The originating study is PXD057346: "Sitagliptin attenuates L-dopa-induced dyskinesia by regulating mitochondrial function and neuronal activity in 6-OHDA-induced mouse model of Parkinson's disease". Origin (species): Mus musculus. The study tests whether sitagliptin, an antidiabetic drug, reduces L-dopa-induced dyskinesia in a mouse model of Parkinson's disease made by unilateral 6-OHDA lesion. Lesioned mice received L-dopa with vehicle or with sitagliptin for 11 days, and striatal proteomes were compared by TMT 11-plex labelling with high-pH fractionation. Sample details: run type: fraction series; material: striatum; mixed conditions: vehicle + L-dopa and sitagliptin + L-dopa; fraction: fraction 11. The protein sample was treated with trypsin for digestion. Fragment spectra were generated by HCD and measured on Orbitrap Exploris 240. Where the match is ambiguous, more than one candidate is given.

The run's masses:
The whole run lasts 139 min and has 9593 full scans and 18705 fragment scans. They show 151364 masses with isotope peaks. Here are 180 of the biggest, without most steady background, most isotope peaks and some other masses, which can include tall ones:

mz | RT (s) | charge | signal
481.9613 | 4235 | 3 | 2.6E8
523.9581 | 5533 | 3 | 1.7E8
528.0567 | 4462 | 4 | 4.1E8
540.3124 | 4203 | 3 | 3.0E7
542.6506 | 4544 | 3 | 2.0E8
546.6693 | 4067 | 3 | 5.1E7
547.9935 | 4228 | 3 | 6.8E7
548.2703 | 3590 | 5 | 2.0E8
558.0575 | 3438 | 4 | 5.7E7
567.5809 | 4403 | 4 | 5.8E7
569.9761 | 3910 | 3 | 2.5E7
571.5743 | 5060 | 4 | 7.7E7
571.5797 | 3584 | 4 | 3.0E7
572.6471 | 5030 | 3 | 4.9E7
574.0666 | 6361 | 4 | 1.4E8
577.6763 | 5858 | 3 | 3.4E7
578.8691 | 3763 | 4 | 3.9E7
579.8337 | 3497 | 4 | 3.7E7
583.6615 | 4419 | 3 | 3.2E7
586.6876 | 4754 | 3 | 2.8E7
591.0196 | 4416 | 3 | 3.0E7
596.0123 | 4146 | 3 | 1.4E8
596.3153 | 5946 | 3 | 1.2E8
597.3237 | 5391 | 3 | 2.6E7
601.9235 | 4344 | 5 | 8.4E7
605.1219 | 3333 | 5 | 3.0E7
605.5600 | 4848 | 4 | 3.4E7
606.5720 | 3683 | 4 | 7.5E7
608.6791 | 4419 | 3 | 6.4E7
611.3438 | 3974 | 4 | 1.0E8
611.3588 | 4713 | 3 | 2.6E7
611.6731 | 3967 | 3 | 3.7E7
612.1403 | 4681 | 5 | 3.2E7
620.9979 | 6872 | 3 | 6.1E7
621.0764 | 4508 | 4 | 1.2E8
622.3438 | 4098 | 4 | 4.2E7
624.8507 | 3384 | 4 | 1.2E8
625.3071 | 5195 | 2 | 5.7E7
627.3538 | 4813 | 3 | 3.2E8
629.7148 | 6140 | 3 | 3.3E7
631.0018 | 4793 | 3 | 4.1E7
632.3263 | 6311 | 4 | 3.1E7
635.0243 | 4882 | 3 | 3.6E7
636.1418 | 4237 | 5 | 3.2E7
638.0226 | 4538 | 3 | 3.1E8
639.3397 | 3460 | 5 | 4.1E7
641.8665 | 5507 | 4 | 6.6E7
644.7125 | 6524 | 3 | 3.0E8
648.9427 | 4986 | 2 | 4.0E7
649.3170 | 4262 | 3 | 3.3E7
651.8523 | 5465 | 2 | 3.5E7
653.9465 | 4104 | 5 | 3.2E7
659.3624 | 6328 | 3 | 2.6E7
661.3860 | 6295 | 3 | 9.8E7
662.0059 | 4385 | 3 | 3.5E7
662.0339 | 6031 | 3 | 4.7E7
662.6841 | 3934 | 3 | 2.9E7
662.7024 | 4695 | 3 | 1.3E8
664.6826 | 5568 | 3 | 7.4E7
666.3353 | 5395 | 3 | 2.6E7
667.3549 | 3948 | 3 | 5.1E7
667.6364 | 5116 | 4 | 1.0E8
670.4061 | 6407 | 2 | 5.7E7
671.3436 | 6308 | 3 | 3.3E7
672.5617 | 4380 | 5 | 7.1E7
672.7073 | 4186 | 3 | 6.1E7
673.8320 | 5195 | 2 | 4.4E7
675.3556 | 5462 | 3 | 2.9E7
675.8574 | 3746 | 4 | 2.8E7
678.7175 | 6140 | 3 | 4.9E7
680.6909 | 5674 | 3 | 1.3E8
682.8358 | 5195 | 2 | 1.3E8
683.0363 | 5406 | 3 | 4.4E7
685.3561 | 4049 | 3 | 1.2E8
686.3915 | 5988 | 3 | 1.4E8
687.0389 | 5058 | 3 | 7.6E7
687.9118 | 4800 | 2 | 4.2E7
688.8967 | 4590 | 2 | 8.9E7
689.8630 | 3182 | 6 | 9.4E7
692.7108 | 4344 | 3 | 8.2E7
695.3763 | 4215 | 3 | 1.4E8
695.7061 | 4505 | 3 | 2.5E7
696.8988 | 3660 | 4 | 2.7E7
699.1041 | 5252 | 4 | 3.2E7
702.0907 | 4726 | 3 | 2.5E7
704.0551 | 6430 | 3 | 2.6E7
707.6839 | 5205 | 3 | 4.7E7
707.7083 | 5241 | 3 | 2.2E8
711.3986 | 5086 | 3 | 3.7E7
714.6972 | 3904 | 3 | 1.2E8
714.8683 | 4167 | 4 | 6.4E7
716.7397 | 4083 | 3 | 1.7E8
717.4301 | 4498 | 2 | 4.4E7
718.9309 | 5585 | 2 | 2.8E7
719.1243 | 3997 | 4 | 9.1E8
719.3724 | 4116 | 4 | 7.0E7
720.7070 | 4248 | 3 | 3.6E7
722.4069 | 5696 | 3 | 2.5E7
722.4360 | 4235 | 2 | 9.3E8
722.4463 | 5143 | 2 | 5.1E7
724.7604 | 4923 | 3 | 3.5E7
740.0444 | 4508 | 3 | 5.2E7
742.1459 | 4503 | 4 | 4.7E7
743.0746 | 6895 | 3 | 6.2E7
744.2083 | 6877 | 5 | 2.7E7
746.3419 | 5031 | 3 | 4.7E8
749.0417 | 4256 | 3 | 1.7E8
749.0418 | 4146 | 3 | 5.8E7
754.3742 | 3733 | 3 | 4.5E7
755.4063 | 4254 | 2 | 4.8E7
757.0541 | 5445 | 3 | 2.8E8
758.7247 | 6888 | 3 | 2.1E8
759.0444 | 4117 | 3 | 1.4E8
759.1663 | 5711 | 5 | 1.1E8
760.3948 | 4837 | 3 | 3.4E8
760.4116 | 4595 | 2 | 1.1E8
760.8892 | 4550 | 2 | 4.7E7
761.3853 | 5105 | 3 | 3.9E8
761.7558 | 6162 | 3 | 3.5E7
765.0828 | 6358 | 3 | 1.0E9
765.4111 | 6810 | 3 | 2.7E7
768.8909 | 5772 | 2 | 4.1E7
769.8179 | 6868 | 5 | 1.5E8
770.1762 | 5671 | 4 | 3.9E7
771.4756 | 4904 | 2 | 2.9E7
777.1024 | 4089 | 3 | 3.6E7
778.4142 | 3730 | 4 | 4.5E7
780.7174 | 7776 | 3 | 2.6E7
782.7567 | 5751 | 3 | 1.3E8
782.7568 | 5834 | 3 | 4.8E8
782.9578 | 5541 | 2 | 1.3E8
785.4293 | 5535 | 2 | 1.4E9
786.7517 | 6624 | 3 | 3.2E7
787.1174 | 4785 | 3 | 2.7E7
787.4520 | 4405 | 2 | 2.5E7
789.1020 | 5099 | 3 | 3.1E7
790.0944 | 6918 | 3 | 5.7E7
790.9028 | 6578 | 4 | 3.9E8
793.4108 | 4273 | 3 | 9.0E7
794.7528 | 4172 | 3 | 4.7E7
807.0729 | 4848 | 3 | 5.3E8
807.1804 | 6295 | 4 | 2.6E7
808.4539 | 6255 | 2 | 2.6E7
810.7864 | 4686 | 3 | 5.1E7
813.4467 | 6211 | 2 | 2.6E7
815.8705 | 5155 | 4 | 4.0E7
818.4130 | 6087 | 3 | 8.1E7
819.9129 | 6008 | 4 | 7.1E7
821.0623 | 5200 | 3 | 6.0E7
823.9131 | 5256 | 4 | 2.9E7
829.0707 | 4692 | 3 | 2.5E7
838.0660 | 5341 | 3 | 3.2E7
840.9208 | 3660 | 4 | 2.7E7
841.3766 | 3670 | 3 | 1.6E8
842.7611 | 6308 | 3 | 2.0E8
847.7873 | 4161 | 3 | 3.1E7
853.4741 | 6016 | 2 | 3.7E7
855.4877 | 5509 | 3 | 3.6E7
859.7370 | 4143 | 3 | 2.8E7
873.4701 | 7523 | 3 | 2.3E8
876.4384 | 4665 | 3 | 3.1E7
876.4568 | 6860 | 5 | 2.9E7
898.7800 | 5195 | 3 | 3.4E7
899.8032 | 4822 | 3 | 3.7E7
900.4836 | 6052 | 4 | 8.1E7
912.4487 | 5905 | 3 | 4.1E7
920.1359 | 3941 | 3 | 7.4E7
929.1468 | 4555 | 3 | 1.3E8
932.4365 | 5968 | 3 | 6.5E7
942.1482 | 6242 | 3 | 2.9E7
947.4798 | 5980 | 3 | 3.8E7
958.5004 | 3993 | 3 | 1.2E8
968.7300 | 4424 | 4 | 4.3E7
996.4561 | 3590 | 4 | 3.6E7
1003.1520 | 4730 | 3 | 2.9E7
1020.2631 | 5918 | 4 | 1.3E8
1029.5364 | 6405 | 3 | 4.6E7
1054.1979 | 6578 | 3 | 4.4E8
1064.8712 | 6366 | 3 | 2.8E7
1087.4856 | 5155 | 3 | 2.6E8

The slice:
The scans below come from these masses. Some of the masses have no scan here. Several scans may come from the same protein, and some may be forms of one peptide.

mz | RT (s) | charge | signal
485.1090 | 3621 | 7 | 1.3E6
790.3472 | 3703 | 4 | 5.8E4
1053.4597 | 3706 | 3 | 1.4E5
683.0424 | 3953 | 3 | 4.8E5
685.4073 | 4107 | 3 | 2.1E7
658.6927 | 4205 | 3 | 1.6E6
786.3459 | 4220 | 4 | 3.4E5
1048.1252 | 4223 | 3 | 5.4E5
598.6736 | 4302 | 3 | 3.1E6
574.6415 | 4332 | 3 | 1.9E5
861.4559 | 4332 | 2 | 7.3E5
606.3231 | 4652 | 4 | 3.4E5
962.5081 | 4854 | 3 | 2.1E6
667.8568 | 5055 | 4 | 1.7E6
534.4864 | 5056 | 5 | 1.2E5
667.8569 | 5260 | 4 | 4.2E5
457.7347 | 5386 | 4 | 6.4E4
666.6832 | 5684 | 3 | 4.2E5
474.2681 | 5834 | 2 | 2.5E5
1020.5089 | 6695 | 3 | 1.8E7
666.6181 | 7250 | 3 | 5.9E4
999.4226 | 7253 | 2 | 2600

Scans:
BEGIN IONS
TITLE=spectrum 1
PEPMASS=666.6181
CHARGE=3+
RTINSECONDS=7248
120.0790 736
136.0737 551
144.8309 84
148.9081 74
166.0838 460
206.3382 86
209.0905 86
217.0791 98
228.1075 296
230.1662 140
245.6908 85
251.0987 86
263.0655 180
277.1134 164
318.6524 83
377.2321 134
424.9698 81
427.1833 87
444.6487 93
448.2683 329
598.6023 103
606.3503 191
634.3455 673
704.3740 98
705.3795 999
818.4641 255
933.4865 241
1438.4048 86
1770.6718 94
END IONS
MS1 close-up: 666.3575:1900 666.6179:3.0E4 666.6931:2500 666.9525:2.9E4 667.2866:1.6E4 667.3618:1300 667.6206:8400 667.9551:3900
Proposed sequence: (tmt)-FAWAIDM(ox)TDEDYEF, 0.99
Peak identities:
166.0838	y1
377.2321	b1
448.2683	b2
634.3455	b3
705.3795	b4
818.4641	b5
933.4865	b6
277.1134	y2-H2O
606.3503	a3
217.0791	int TD
263.0655	int DM(ox)
120.0790	imm F
136.0737	imm Y
230.1662	tag ion

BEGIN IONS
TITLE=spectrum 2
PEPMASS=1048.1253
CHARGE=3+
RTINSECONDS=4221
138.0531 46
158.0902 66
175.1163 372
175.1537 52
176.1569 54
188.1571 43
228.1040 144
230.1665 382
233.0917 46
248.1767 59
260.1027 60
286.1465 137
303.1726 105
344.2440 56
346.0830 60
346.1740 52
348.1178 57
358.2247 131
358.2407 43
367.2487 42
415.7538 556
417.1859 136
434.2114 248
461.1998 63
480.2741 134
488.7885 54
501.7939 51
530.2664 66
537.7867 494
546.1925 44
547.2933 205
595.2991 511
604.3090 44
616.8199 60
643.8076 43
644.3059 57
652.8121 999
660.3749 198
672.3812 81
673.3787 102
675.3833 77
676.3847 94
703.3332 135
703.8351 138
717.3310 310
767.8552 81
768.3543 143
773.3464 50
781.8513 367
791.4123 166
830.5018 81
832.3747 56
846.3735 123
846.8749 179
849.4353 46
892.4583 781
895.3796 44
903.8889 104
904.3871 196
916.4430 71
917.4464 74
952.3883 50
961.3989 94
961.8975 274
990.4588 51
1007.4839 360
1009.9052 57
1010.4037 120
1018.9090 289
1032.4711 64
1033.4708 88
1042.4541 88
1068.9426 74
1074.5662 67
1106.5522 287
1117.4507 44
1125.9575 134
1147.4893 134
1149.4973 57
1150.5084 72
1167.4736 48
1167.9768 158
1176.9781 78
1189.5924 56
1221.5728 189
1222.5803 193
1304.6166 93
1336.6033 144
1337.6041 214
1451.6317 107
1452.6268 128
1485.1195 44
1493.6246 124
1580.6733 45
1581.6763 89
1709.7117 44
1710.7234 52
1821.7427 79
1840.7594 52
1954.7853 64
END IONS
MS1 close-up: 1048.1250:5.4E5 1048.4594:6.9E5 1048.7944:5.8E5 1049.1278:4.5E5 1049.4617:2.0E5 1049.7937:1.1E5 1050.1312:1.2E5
Proposed sequence: (tmt)-QK(tmt)DEDDDEEEDDDVDTMLIMQR, 0.99
Peak identities:
175.1163	y1
303.1726	y2
434.2114	y3
547.2933	y4
660.3749	y5
791.4123	y6
892.4583	y7
1007.4839	y8
1106.5522	y9
1221.5728	y10
1336.6033	y11
1451.6317	y12
1580.6733	y13
1709.7117	y14
358.2247	b1
358.2407	b2++
830.5018	b3
415.7538	b3++
480.2741	b4++
1074.5662	b5
537.7867	b5++
1189.5924	b6
595.2991	b6++
1304.6166	b7
652.8121	b7++
717.3310	b8++
781.8513	b9++
846.3735	b10++
903.8889	b11++
961.3989	b12++
1018.9090	b13++
1125.9575	b15++
158.0902	y1-NH3
286.1465	y2-NH3
417.1859	y3-NH3
530.2664	y4-NH3
990.4588	y8-NH3
643.8076	b7-H2O++
773.3464	b9-NH3++
895.3796	b11-NH3++
952.3883	b12-H2O++
1009.9052	b13-H2O++
1010.4037	b13-NH3++
1117.4507	b15-NH3++
1167.4736	b16-H2O++
1167.9768	b16-NH3++
1042.4541	precursor-NH3+++
233.0917	int TM
260.1027	int MQ
346.0830	int DDD
346.1740	int TML
348.1178	int DTM
461.1998	int DTML
230.1665	tag ion
644.3059	b7-H2O++ 13C
846.8749	b10++ 13C
904.3871	b11++ 13C
1222.5803	y10 13C
1337.6041	y11 13C
1452.6268	y12 13C
1710.7234	y14 13C

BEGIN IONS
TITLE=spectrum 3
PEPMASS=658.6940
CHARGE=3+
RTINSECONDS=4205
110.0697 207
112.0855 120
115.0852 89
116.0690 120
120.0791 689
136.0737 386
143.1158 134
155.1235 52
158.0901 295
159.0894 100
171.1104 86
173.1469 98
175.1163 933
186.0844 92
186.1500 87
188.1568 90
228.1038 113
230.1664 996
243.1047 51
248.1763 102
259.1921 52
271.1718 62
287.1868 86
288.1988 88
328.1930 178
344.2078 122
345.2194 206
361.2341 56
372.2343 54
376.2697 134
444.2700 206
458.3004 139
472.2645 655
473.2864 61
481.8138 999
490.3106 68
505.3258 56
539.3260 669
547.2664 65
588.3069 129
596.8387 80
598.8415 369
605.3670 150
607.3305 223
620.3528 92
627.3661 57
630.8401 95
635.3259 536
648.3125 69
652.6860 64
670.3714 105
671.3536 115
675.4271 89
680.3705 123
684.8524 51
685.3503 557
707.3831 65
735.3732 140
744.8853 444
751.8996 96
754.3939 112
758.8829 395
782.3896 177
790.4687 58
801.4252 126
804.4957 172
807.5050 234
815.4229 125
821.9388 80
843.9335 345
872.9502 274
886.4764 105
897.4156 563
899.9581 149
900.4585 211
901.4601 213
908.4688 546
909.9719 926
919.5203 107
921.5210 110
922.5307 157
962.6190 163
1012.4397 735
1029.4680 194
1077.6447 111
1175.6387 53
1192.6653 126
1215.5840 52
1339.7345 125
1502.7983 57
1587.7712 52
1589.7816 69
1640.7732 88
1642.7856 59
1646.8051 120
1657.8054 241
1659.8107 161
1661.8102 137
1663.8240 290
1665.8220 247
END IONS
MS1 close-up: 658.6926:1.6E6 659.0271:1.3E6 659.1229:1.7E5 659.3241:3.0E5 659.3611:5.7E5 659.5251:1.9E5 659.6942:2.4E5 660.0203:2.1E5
Proposed sequence: (tmt)-GGQYFN(deam)DK(tmt)FIGLR, 0.99
Peak identities:
175.1163	y1
288.1988	y2
345.2194	y3
458.3004	y4
605.3670	y5
962.6190	y6
481.8138	y6++
1077.6447	y7
539.3260	y7++
1192.6653	y8
596.8387	y8++
1339.7345	y9
670.3714	y9++
1502.7983	y10
751.8996	y10++
287.1868	b1
344.2078	b2
472.2645	b3
635.3259	b4
782.3896	b5
897.4156	b6
1012.4397	b7
685.3503	b8++
758.8829	b9++
815.4229	b10++
843.9335	b11++
158.0901	y1-NH3
271.1718	y2-NH3
328.1930	y3-NH3
1175.6387	y8-NH3
259.1921	a1
444.2700	a3
607.3305	a4
754.3939	a5
652.6860	precursor-H2O+++
143.1158	int IG-CO
171.1104	int IG
186.0844	int GQ
473.2864	int DK(tmt)
505.3258	int K(tmt)F
588.3069	int N(deam)DK(tmt)
620.3528	int DK(tmt)F
675.4271	int K(tmt)FIG
735.3732	int FN(deam)DK(tmt)
112.0855	imm R-NH3
120.0791	imm F
136.0737	imm Y
230.1664	tag ion

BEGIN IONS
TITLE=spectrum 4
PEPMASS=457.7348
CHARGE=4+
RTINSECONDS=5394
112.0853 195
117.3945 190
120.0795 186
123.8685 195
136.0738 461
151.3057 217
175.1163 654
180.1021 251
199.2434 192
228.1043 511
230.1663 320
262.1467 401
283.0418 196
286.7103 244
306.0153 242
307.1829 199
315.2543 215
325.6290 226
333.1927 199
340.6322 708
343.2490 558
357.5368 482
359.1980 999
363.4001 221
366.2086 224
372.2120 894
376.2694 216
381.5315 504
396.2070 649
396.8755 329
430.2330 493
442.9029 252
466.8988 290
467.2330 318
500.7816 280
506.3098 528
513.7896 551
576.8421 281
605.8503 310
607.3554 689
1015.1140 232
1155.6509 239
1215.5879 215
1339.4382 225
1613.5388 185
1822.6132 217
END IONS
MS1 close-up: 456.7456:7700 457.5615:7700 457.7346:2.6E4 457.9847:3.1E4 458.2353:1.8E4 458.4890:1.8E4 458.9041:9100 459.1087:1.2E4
Proposed sequence: unassigned

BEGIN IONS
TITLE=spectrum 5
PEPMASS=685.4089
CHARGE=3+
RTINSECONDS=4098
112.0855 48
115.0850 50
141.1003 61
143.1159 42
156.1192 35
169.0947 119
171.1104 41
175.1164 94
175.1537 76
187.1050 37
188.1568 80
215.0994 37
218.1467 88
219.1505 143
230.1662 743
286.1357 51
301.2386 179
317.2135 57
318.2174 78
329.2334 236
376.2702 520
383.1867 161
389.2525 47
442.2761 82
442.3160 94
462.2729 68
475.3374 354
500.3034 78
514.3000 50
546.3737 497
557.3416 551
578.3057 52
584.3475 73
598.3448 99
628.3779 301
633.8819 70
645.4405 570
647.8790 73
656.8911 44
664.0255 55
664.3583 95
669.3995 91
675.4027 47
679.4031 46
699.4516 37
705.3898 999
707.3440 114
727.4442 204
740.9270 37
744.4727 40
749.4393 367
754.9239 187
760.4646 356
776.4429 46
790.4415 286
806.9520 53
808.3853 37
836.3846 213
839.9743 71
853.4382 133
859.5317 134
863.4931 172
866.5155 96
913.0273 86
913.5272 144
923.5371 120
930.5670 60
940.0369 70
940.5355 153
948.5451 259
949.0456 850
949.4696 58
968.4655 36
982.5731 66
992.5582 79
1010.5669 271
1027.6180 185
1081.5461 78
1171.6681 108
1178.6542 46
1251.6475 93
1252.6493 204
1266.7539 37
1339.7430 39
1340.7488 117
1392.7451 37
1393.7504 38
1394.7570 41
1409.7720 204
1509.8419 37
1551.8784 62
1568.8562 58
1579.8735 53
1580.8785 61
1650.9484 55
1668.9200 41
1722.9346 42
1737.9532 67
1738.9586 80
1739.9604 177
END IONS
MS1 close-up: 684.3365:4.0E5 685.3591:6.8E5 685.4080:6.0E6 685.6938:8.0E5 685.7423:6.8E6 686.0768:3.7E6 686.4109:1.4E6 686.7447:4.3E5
Proposed sequence: (tmt)-VLDAVRGSPAVDVAVK(tmt), 0.99
Peak identities:
376.2702	y1
475.3374	y2
546.3737	y3
645.4405	y4
760.4646	y5
859.5317	y6
930.5670	y7
1027.6180	y8
1171.6681	y10
749.4393	y13++
806.9520	y14++
863.4931	y15++
329.2334	b1
442.3160	b2
557.3416	b3
628.3779	b4
727.4442	b5
442.2761	b6++
514.3000	b8++
598.3448	b10++
647.8790	b11++
1409.7720	b12
705.3898	b12++
754.9239	b13++
1579.8735	b14
790.4415	b14++
839.9743	b15++
740.9270	y13-NH3++
866.5155	b6-NH3
923.5371	b7-NH3
462.2729	b7-NH3++
1010.5669	b8-NH3
1178.6542	b10-NH3
1392.7451	b12-NH3
301.2386	a1
699.4516	a5
1551.8784	a14
679.4031	precursor-H2O+++
141.1003	int PA-CO
143.1159	int AV-CO
169.0947	int PA
171.1104	int AV
187.1050	int VD-CO
215.0994	int VD
286.1357	int DAV
383.1867	int PAVD
112.0855	imm R-NH3
230.1662	tag ion
1393.7504	b12-NH3 13C
1394.7570	b12-NH3 13C2
1580.8785	b14 13C
Looks chimeric with: (tmt)-FSNEEIAM(ox)ATVTALRR (3+), giving y1 175.1164, b3 578.3057, b4 707.3440, b5 836.3846, b6 949.4696

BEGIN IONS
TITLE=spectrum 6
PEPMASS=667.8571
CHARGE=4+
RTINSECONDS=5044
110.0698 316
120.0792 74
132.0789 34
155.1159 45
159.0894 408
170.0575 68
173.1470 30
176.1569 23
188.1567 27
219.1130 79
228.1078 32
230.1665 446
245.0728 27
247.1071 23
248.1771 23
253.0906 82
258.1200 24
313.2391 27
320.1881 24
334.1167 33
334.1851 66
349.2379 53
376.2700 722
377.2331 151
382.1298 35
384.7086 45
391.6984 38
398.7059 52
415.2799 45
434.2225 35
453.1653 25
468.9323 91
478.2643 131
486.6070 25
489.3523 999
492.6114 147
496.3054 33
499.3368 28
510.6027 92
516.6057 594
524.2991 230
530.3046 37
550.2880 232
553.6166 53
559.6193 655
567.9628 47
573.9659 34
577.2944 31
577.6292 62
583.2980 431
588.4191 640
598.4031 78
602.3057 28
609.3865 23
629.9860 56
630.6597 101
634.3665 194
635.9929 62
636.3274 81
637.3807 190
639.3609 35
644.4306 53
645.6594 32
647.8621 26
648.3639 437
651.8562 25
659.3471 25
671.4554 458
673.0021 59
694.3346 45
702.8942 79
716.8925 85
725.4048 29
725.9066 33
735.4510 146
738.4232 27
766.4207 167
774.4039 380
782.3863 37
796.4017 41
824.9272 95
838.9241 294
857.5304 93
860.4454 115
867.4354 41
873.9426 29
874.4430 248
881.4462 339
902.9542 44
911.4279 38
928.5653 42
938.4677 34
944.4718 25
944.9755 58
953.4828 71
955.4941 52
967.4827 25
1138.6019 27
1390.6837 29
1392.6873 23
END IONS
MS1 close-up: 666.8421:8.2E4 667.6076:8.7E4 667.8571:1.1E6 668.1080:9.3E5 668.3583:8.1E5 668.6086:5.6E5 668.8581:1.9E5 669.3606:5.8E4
Proposed sequence: (tmt)-FFLEN(deam)GK(tmt)HDEAWM(ox)VLK(tmt), 0.99
Peak identities:
376.2700	y1
489.3523	y2
588.4191	y3
735.4510	y4
377.2331	b1
524.2991	b2
637.3807	b3
766.4207	b4
881.4462	b5
938.4677	b6
648.3639	b7++
716.8925	b8++
478.2643	b8+++
774.4039	b9++
516.6057	b9+++
838.9241	b10++
559.6193	b10+++
874.4430	b11++
583.2980	b11+++
967.4827	b12++
694.3346	b13+++
671.4554	y4-CH4SO
857.5304	y5-CH4SO
928.5653	y6-CH4SO
639.3609	b7-H2O++
349.2379	a1
496.3054	a2
609.3865	a3
738.4232	a4
651.8562	precursor-CH4SO++++
219.1130	int M(ox)V-CO
245.0728	int EN(deam)
247.1071	int M(ox)V
253.0906	int HD
258.1200	int AW
334.1167	int WM(ox)
382.1298	int HDE
415.2799	int GK(tmt)
453.1653	int HDEA
530.3046	int N(deam)GK(tmt)
659.3471	int EN(deam)GK(tmt)
110.0698	imm H
120.0792	imm F
159.0894	imm W
230.1665	tag ion

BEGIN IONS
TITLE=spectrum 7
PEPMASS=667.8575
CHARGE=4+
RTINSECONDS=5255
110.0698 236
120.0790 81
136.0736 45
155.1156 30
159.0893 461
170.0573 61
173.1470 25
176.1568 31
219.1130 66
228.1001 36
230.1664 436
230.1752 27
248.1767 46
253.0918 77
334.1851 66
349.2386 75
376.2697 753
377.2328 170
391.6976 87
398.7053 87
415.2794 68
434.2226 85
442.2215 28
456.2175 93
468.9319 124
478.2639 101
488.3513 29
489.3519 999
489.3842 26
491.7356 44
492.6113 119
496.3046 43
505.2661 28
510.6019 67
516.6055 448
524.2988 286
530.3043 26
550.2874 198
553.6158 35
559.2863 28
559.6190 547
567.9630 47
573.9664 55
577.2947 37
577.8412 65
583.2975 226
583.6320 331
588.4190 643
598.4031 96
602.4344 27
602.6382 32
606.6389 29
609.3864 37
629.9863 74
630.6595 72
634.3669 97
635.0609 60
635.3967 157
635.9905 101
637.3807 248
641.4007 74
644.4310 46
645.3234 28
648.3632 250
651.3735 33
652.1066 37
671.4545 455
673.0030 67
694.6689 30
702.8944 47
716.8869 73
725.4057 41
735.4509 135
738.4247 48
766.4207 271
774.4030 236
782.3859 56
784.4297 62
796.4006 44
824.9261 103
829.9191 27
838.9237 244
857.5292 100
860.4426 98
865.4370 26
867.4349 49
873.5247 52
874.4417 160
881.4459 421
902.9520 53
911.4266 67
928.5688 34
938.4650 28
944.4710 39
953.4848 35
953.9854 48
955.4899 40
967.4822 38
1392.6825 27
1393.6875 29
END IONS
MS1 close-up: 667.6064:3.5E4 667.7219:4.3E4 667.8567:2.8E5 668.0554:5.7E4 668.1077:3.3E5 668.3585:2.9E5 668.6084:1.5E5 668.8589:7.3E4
Same precursor as scan 6, but 4 min later. Recurring here: that scan's b10+++, b11++, b11+++, b12++, y1, y2, y3 and y4.
Proposed sequence: (tmt)-FFLEN(deam)GK(tmt)HDEAWM(ox)VLK(tmt), 0.99
Peak identities:
376.2697	y1
489.3519	y2
588.4190	y3
735.4509	y4
377.2328	b1
524.2988	b2
637.3807	b3
766.4207	b4
881.4459	b5
938.4650	b6
648.3632	b7++
716.8869	b8++
478.2639	b8+++
774.4030	b9++
516.6055	b9+++
838.9237	b10++
559.6190	b10+++
874.4417	b11++
583.2975	b11+++
967.4822	b12++
645.3234	b12+++
671.4545	y4-CH4SO
857.5292	y5-CH4SO
928.5688	y6-CH4SO
829.9191	b10-H2O++
865.4370	b11-H2O++
349.2386	a1
496.3046	a2
609.3864	a3
738.4247	a4
415.2794	int GK(tmt)
530.3043	int N(deam)GK(tmt)
110.0698	imm H
120.0790	imm F
159.0893	imm W
230.1664	tag ion
583.6320	b11+++ 13C

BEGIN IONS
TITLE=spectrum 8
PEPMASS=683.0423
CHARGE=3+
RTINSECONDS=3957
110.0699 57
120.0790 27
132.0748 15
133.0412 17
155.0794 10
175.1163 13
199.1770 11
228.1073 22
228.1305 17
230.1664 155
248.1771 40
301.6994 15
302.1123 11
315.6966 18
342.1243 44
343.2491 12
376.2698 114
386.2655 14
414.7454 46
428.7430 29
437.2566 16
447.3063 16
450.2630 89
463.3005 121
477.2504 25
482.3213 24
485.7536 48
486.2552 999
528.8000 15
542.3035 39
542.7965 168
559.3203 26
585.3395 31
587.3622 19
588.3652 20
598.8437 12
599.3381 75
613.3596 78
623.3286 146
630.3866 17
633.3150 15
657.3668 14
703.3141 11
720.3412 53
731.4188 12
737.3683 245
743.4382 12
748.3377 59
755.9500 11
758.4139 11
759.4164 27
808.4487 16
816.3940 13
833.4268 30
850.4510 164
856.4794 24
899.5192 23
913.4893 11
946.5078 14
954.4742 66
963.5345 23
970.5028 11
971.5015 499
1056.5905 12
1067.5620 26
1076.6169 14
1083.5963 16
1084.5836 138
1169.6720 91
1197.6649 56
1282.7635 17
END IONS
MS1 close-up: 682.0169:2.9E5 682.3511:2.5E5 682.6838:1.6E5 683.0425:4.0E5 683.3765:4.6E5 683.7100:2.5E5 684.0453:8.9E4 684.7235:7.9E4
Proposed sequence: (tmt)-RIMPEDIIINC(cam)SK(tmt), 0.99
Peak identities:
376.2698	y1
463.3005	y2
623.3286	y3
737.3683	y4
850.4510	y5
963.5345	y6
1076.6169	y7
386.2655	b1
630.3866	b3
315.6966	b3++
856.4794	b5
428.7430	b5++
971.5015	b6
486.2552	b6++
1084.5836	b7
542.7965	b7++
1197.6649	b8
599.3381	b8++
720.3412	y4-NH3
833.4268	y5-NH3
946.5078	y6-NH3
482.3213	b2-NH3
613.3596	b3-NH3
954.4742	b6-NH3
477.2504	b6-H2O++
1067.5620	b7-NH3
1056.5905	a7
1169.6720	a8
228.1305	int IN
342.1243	int PED
133.0412	imm C(cam)
230.1664	tag ion

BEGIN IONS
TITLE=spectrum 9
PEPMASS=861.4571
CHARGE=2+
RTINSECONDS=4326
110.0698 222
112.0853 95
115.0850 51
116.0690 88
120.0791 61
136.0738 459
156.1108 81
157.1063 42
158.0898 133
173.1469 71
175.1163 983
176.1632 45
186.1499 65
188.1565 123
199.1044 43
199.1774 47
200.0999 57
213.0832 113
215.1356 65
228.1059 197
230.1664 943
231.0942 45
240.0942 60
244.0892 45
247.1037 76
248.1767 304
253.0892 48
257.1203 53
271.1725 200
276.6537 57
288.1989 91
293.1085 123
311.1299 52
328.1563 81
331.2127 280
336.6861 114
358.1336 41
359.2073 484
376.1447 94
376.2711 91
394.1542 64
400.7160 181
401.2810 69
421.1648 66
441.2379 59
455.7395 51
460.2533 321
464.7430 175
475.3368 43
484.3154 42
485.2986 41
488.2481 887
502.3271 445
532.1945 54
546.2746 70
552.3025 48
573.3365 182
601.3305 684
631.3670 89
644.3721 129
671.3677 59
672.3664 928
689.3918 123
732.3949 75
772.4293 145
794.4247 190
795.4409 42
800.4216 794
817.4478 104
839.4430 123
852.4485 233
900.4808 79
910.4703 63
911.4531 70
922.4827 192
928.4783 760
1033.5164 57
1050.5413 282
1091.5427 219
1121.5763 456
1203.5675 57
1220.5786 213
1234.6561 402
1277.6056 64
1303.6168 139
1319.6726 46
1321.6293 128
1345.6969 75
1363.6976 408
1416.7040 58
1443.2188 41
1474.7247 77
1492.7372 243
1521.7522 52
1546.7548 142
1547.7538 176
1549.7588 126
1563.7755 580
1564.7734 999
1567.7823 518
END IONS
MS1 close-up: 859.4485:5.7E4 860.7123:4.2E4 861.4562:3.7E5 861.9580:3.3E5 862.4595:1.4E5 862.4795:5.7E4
Proposed sequence: (tmt)-EELAQQYETILR, 0.99
Peak identities:
175.1163	y1
288.1989	y2
401.2810	y3
502.3271	y4
631.3670	y5
794.4247	y6
922.4827	y7
1050.5413	y8
1121.5763	y9
1234.6561	y10
1363.6976	y11
359.2073	b1
488.2481	b2
601.3305	b3
672.3664	b4
800.4216	b5
928.4783	b6
1091.5427	b7
1220.5786	b8
1321.6293	b9
157.1063	y1-H2O
158.0898	y1-NH3
271.1725	y2-NH3
484.3154	y4-H2O
485.2986	y4-NH3
1033.5164	y8-NH3
1345.6969	y11-H2O
910.4703	b6-H2O
911.4531	b6-NH3
1303.6168	b9-H2O
1416.7040	b10-H2O
331.2127	a1
460.2533	a2
573.3365	a3
644.3721	a4
772.4293	a5
900.4808	a6
852.4485	precursor-H2O++
200.0999	int AQ
213.0832	int ET-H2O
215.1356	int TI
231.0942	int ET
257.1203	int QQ
293.1085	int YE
328.1563	int AQQ
376.1447	int YET-H2O
394.1542	int YET
421.1648	int QYE
441.2379	int LAQQ
112.0853	imm R-NH3
136.0738	imm Y
230.1664	tag ion

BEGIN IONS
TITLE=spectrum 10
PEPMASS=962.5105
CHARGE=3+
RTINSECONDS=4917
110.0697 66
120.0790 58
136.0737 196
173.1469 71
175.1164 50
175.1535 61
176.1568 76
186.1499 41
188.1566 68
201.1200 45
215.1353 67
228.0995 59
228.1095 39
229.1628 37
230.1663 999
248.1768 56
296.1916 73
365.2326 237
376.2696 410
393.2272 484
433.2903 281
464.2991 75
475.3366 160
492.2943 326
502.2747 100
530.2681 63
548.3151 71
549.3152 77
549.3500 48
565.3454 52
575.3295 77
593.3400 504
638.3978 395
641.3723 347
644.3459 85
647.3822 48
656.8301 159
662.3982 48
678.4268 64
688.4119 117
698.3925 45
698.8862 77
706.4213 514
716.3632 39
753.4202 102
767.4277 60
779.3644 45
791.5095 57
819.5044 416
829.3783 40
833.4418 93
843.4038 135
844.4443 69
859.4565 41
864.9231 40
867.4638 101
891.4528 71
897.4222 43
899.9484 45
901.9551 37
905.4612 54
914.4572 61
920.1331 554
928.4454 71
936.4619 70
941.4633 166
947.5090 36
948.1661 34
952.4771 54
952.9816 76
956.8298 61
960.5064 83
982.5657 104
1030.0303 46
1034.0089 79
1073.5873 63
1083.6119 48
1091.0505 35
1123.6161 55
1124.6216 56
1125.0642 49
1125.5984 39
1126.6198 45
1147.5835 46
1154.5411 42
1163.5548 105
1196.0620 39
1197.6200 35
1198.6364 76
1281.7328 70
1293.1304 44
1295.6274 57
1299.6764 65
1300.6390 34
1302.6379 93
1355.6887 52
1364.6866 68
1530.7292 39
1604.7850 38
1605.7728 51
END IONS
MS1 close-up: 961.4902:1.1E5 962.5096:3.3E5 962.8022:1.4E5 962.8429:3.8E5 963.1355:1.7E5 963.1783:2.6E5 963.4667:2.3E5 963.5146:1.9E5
Proposed sequence: (tmt)-YVTLIYTN(deam)YENGK(tmt)NDYVK(tmt), 0.90; (tmt)-YVTLIYTNYEN(deam)GK(tmt)NDYVK(tmt), 0.05
Too few site-determining ions to place the modification firmly.
Peak identities (first sequence):
376.2696	y1
475.3366	y2
638.3978	y3
753.4202	y4
867.4638	y5
1281.7328	y7
641.3723	y7++
698.3925	y8++
844.4443	y10++
901.9551	y11++
952.4771	y12++
1034.0089	y13++
1197.6200	y16++
393.2272	b1
492.2943	b2
593.3400	b3
706.4213	b4
819.5044	b5
982.5657	b6
1083.6119	b7
1198.6364	b8
1604.7850	b11
575.3295	b3-H2O
688.4119	b4-H2O
365.2326	a1
464.2991	a2
565.3454	a3
678.4268	a4
791.5095	a5
956.8298	precursor-NH3+++
201.1200	int VT
215.1353	int TL
644.3459	int GK(tmt)ND
136.0737	imm Y
230.1663	tag ion
952.9816	y12++ 13C

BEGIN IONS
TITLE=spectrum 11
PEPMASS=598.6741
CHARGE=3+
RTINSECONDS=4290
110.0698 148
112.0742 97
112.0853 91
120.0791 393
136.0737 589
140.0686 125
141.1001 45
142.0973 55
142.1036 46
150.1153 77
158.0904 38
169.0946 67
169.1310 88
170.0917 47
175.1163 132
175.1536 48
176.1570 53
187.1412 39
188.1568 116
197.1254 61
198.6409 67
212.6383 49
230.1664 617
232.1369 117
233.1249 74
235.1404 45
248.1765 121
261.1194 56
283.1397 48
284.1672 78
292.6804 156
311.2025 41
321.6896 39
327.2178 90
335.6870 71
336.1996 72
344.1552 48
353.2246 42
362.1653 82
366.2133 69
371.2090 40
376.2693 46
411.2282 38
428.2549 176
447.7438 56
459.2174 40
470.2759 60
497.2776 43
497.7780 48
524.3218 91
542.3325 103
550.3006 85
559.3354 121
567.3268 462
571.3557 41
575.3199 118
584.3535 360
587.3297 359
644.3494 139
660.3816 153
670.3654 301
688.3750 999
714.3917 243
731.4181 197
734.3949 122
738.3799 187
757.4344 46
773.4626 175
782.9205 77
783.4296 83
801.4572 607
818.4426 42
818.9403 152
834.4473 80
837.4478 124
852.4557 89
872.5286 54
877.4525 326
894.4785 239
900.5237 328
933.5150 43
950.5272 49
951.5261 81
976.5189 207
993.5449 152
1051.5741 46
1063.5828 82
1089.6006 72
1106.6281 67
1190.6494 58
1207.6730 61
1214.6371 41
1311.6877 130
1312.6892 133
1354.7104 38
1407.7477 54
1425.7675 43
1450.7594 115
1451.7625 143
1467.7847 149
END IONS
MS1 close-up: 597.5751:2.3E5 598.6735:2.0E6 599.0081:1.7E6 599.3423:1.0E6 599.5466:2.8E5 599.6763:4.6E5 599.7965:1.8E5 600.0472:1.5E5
Proposed sequence: (tmt)-PPYTIVYFPVRGR, 0.99
Peak identities:
175.1163	y1
232.1369	y2
584.3535	y5
292.6804	y5++
731.4181	y6
366.2133	y6++
894.4785	y7
447.7438	y7++
993.5449	y8
497.2776	y8++
1106.6281	y9
1207.6730	y10
1467.7847	y12
734.3949	y12++
327.2178	b1
587.3297	b3
688.3750	b4
801.4572	b5
900.5237	b6
1063.5828	b7
158.0904	y1-NH3
371.2090	y3-NH3
470.2759	y4-NH3
567.3268	y5-NH3
284.1672	y5-NH3++
714.3917	y6-NH3
877.4525	y7-NH3
976.5189	y8-NH3
1089.6006	y9-NH3
1190.6494	y10-NH3
1450.7594	y12-NH3
670.3654	b4-H2O
559.3354	a3
660.3816	a4
773.4626	a5
872.5286	a6
169.1310	int PV-CO
197.1254	int PV
233.1249	int PY-CO
261.1194	int PY
344.1552	int PYT-H2O
353.2246	int PVR
362.1653	int PYT
112.0853	imm R-NH3
120.0791	imm F
136.0737	imm Y
230.1664	tag ion
497.7780	y8++ 13C
1451.7625	y12-NH3 13C

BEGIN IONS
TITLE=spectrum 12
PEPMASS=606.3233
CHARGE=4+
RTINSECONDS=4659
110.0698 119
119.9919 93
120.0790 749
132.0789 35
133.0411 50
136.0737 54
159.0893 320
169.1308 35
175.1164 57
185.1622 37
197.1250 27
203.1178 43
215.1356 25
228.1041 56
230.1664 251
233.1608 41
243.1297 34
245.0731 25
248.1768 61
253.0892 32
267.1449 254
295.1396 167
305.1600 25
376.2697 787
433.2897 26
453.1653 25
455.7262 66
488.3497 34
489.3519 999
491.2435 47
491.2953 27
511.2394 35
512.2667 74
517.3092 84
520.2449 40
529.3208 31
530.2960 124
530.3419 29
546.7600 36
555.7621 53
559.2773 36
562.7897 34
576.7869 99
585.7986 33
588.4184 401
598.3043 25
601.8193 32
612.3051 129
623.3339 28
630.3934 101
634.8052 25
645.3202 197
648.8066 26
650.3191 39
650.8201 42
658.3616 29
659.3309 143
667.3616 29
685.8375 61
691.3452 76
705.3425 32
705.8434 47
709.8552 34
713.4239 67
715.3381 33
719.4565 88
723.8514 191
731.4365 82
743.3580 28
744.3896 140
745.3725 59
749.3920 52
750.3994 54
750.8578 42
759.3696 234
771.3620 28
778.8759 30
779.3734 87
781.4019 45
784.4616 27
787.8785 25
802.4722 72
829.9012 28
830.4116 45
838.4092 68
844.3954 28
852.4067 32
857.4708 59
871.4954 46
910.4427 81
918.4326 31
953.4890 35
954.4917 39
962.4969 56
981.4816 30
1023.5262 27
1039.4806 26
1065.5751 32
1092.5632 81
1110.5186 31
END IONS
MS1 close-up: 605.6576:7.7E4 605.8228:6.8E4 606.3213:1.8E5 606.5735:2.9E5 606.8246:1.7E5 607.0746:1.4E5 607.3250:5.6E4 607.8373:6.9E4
Compared with scan 6, this peptide measures about 246.14 Da lighter. Recurring here: scan 6's y1, y2 and y3.
Proposed sequence: FFLENGK(tmt)HDEAWMVLK(tmt), 0.99
Peak identities:
376.2697	y1
489.3519	y2
588.4184	y3
719.4565	y4
295.1396	b2
1065.5751	b7
601.8193	b8++
659.3309	b9++
723.8514	b10++
759.3696	b11++
852.4067	b12++
650.8201	b9-NH3++
715.3381	b10-NH3++
750.8578	b11-NH3++
267.1449	a2
215.1356	int LE-CO
243.1297	int LE
245.0731	int DE
253.0892	int HD
453.1653	int HDEA
529.3208	int NGK(tmt)
658.3616	int ENGK(tmt)
667.3616	int GK(tmt)HD
110.0698	imm H
120.0790	imm F
159.0893	imm W
230.1664	tag ion

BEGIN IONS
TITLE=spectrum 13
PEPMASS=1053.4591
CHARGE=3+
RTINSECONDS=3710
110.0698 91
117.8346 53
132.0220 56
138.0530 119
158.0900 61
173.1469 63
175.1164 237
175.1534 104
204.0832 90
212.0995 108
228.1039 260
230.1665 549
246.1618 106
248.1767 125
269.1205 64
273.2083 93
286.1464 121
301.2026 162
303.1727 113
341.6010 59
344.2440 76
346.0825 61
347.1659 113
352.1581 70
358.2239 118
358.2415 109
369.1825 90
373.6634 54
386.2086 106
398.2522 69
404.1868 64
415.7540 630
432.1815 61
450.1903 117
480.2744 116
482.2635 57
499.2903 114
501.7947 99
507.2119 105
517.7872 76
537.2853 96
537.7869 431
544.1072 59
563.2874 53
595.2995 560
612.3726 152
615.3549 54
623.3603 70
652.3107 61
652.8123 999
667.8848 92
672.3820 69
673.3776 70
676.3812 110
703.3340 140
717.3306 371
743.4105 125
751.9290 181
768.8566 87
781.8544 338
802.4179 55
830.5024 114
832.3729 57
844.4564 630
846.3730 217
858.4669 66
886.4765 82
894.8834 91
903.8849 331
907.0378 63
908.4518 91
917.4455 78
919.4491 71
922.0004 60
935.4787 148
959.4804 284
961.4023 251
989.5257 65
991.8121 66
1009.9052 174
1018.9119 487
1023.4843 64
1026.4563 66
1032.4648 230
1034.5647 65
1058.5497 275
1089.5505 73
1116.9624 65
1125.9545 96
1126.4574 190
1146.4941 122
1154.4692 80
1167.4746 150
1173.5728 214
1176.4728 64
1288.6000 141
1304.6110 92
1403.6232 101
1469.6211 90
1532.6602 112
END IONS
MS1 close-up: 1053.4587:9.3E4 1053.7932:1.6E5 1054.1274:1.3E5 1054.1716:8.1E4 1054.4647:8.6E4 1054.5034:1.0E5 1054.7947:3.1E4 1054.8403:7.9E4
Against scan 2, the neutral mass is about 16.00 Da heavier. Shared peaks include scan 2's b9++, b10++, b11++, b12++, b13++, b15++, y1 and y2. Shifted by that mass: scan 2's y4 to 563.2874, y7 to 908.4518, y8 to 1023.4843.
Proposed sequence: (tmt)-QK(tmt)DEDDDEEEDDDVDTMLIM(ox)QR, 0.95
Peak identities:
175.1164	y1
303.1727	y2
563.2874	y4
908.4518	y7
1023.4843	y8
358.2239	b1
358.2415	b2++
830.5024	b3
415.7540	b3++
480.2744	b4++
537.7869	b5++
595.2995	b6++
1304.6110	b7
652.8123	b7++
717.3306	b8++
781.8544	b9++
846.3730	b10++
903.8849	b11++
961.4023	b12++
1018.9119	b13++
1125.9545	b15++
1176.4728	b16++
158.0900	y1-NH3
286.1464	y2-NH3
386.2086	y3-CH4SO
499.2903	y4-CH4SO
612.3726	y5-CH4SO
743.4105	y6-CH4SO
844.4564	y7-CH4SO
959.4804	y8-CH4SO
1058.5497	y9-CH4SO
1173.5728	y10-CH4SO
1288.6000	y11-CH4SO
1403.6232	y12-CH4SO
1532.6602	y13-CH4SO
894.8834	b11-H2O++
1009.9052	b13-H2O++
1167.4746	b16-H2O++
346.0825	int DDD
230.1665	tag ion
1126.4574	b15++ 13C

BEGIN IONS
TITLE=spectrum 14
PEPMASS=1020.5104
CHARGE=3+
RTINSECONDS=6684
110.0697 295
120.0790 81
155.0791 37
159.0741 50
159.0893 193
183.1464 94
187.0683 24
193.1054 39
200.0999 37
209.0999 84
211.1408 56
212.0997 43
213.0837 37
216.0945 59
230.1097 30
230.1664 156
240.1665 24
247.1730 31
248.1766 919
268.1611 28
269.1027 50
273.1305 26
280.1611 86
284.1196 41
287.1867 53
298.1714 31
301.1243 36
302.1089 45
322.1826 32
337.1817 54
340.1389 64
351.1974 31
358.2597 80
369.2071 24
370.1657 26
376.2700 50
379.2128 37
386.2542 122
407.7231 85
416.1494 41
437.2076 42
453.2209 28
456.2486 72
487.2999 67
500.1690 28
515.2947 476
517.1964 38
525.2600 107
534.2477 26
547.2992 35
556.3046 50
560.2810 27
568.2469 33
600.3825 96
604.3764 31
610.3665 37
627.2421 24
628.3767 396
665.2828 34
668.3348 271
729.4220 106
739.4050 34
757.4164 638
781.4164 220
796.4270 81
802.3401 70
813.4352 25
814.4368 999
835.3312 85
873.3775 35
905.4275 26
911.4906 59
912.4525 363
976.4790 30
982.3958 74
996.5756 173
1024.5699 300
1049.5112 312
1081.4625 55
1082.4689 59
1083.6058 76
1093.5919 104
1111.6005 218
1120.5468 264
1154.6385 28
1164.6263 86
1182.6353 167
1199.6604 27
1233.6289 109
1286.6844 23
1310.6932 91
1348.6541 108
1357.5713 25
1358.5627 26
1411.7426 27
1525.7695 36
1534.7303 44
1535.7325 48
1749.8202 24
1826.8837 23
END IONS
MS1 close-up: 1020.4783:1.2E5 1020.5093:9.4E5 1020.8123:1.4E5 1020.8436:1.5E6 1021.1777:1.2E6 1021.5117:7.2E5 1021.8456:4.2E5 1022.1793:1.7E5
Proposed sequence: none found

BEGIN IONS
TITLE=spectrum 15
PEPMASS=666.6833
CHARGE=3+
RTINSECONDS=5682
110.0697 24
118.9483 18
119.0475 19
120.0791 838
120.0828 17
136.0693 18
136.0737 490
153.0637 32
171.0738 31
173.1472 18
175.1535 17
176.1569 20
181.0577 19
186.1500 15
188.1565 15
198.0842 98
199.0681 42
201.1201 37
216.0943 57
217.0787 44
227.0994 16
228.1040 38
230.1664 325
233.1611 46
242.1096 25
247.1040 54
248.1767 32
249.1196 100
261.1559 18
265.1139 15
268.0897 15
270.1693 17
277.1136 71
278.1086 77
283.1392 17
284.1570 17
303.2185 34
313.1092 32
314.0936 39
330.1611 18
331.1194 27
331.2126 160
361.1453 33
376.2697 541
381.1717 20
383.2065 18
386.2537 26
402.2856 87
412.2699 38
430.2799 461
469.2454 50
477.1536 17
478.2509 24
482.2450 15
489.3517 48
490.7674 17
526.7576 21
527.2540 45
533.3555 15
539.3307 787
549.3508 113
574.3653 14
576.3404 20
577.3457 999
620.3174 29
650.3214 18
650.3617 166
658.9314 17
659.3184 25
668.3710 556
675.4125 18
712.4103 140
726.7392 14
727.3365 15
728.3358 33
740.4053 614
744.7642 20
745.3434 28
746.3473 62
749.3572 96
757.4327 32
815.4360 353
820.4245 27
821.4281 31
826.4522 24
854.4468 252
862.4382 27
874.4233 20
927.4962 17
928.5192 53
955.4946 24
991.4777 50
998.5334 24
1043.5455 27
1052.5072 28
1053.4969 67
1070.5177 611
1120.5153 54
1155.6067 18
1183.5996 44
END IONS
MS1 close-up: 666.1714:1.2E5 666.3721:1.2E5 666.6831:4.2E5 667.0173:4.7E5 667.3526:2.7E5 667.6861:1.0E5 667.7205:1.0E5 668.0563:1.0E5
Proposed sequence: (tmt)-TVFYNTDLFEYK(tmt), 0.99
Peak identities:
376.2697	y1
539.3307	y2
270.1693	y2++
668.3710	y3
815.4360	y4
928.5192	y5
1043.5455	y6
331.2126	b1
430.2799	b2
577.3457	b3
740.4053	b4
854.4468	b5
955.4946	b6
1070.5177	b7
1183.5996	b8
650.3617	y3-H2O
412.2699	b2-H2O
1052.5072	b7-H2O
1053.4969	b7-NH3
303.2185	a1
402.2856	a2
549.3508	a3
712.4103	a4
826.4522	a5
927.4962	a6
1155.6067	a8
198.0842	int NT-H2O
199.0681	int TD-H2O
216.0943	int NT
217.0787	int TD
233.1611	int LF-CO
249.1196	int FE-CO
261.1559	int LF
277.1136	int FE
278.1086	int YN
313.1092	int NTD-H2O
330.1611	int TDL
331.1194	int NTD
120.0791	imm F
136.0737	imm Y
230.1664	tag ion

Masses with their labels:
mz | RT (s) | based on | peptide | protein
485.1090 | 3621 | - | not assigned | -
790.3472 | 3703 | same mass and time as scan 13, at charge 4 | (tmt)-QK(tmt)DEDDDEEEDDDVDTMLIM(ox)QR | Afdn
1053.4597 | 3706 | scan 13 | (tmt)-QK(tmt)DEDDDEEEDDDVDTMLIM(ox)QR | Afdn
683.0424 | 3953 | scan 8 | (tmt)-RIMPEDIIINC(cam)SK(tmt) | Top1
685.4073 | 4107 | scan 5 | (tmt)-VLDAVRGSPAVDVAVK(tmt) | Ttr
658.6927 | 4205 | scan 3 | (tmt)-GGQYFN(deam)DK(tmt)FIGLR | Sv2a
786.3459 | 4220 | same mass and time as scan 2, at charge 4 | (tmt)-QK(tmt)DEDDDEEEDDDVDTMLIMQR | Afdn
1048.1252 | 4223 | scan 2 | (tmt)-QK(tmt)DEDDDEEEDDDVDTMLIMQR | Afdn
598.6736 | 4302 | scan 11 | (tmt)-PPYTIVYFPVRGR | Gstp1
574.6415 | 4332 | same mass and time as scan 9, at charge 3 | (tmt)-EELAQQYETILR | Sv2a
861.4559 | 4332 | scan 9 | (tmt)-EELAQQYETILR | Sv2a
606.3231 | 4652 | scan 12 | FFLENGK(tmt)HDEAWMVLK(tmt) | Sv2a
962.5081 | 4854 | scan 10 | (tmt)-YVTLIYTN(deam)YENGK(tmt)NDYVK(tmt) (site uncertain) | Gstp1
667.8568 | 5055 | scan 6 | (tmt)-FFLEN(deam)GK(tmt)HDEAWM(ox)VLK(tmt) | Sv2a
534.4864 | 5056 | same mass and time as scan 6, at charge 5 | (tmt)-FFLEN(deam)GK(tmt)HDEAWM(ox)VLK(tmt) | Sv2a
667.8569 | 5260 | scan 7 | (tmt)-FFLEN(deam)GK(tmt)HDEAWM(ox)VLK(tmt) | Sv2a
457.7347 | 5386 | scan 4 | not assigned | -
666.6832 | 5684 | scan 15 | (tmt)-TVFYNTDLFEYK(tmt) | Sv2a
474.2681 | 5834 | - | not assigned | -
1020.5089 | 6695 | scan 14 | not assigned | -
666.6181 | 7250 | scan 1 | (tmt)-FAWAIDM(ox)TDEDYEF | Top1
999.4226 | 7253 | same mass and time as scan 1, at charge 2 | (tmt)-FAWAIDM(ox)TDEDYEF | Top1

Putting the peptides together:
- Scans 1 and 8: 2 peptides of DNA topoisomerase 1 (Top1, Q04750). These scans cover residues 378-390 and 754-767 of its 767 residues.
- Scans 3, 6, 7, 9, 12 and 15: 4 peptides of Synaptic vesicle glycoprotein 2A (Sv2a, Q9JIS5). These scans cover residues 146-157, 360-375, 508-520 and 554-565 of its 742 residues.
- Scans 10 and 11: 2 peptides of Glutathione S-transferase P 1 (Gstp1, P19157). These scans cover residues 2-14 and 104-121 of its 210 residues.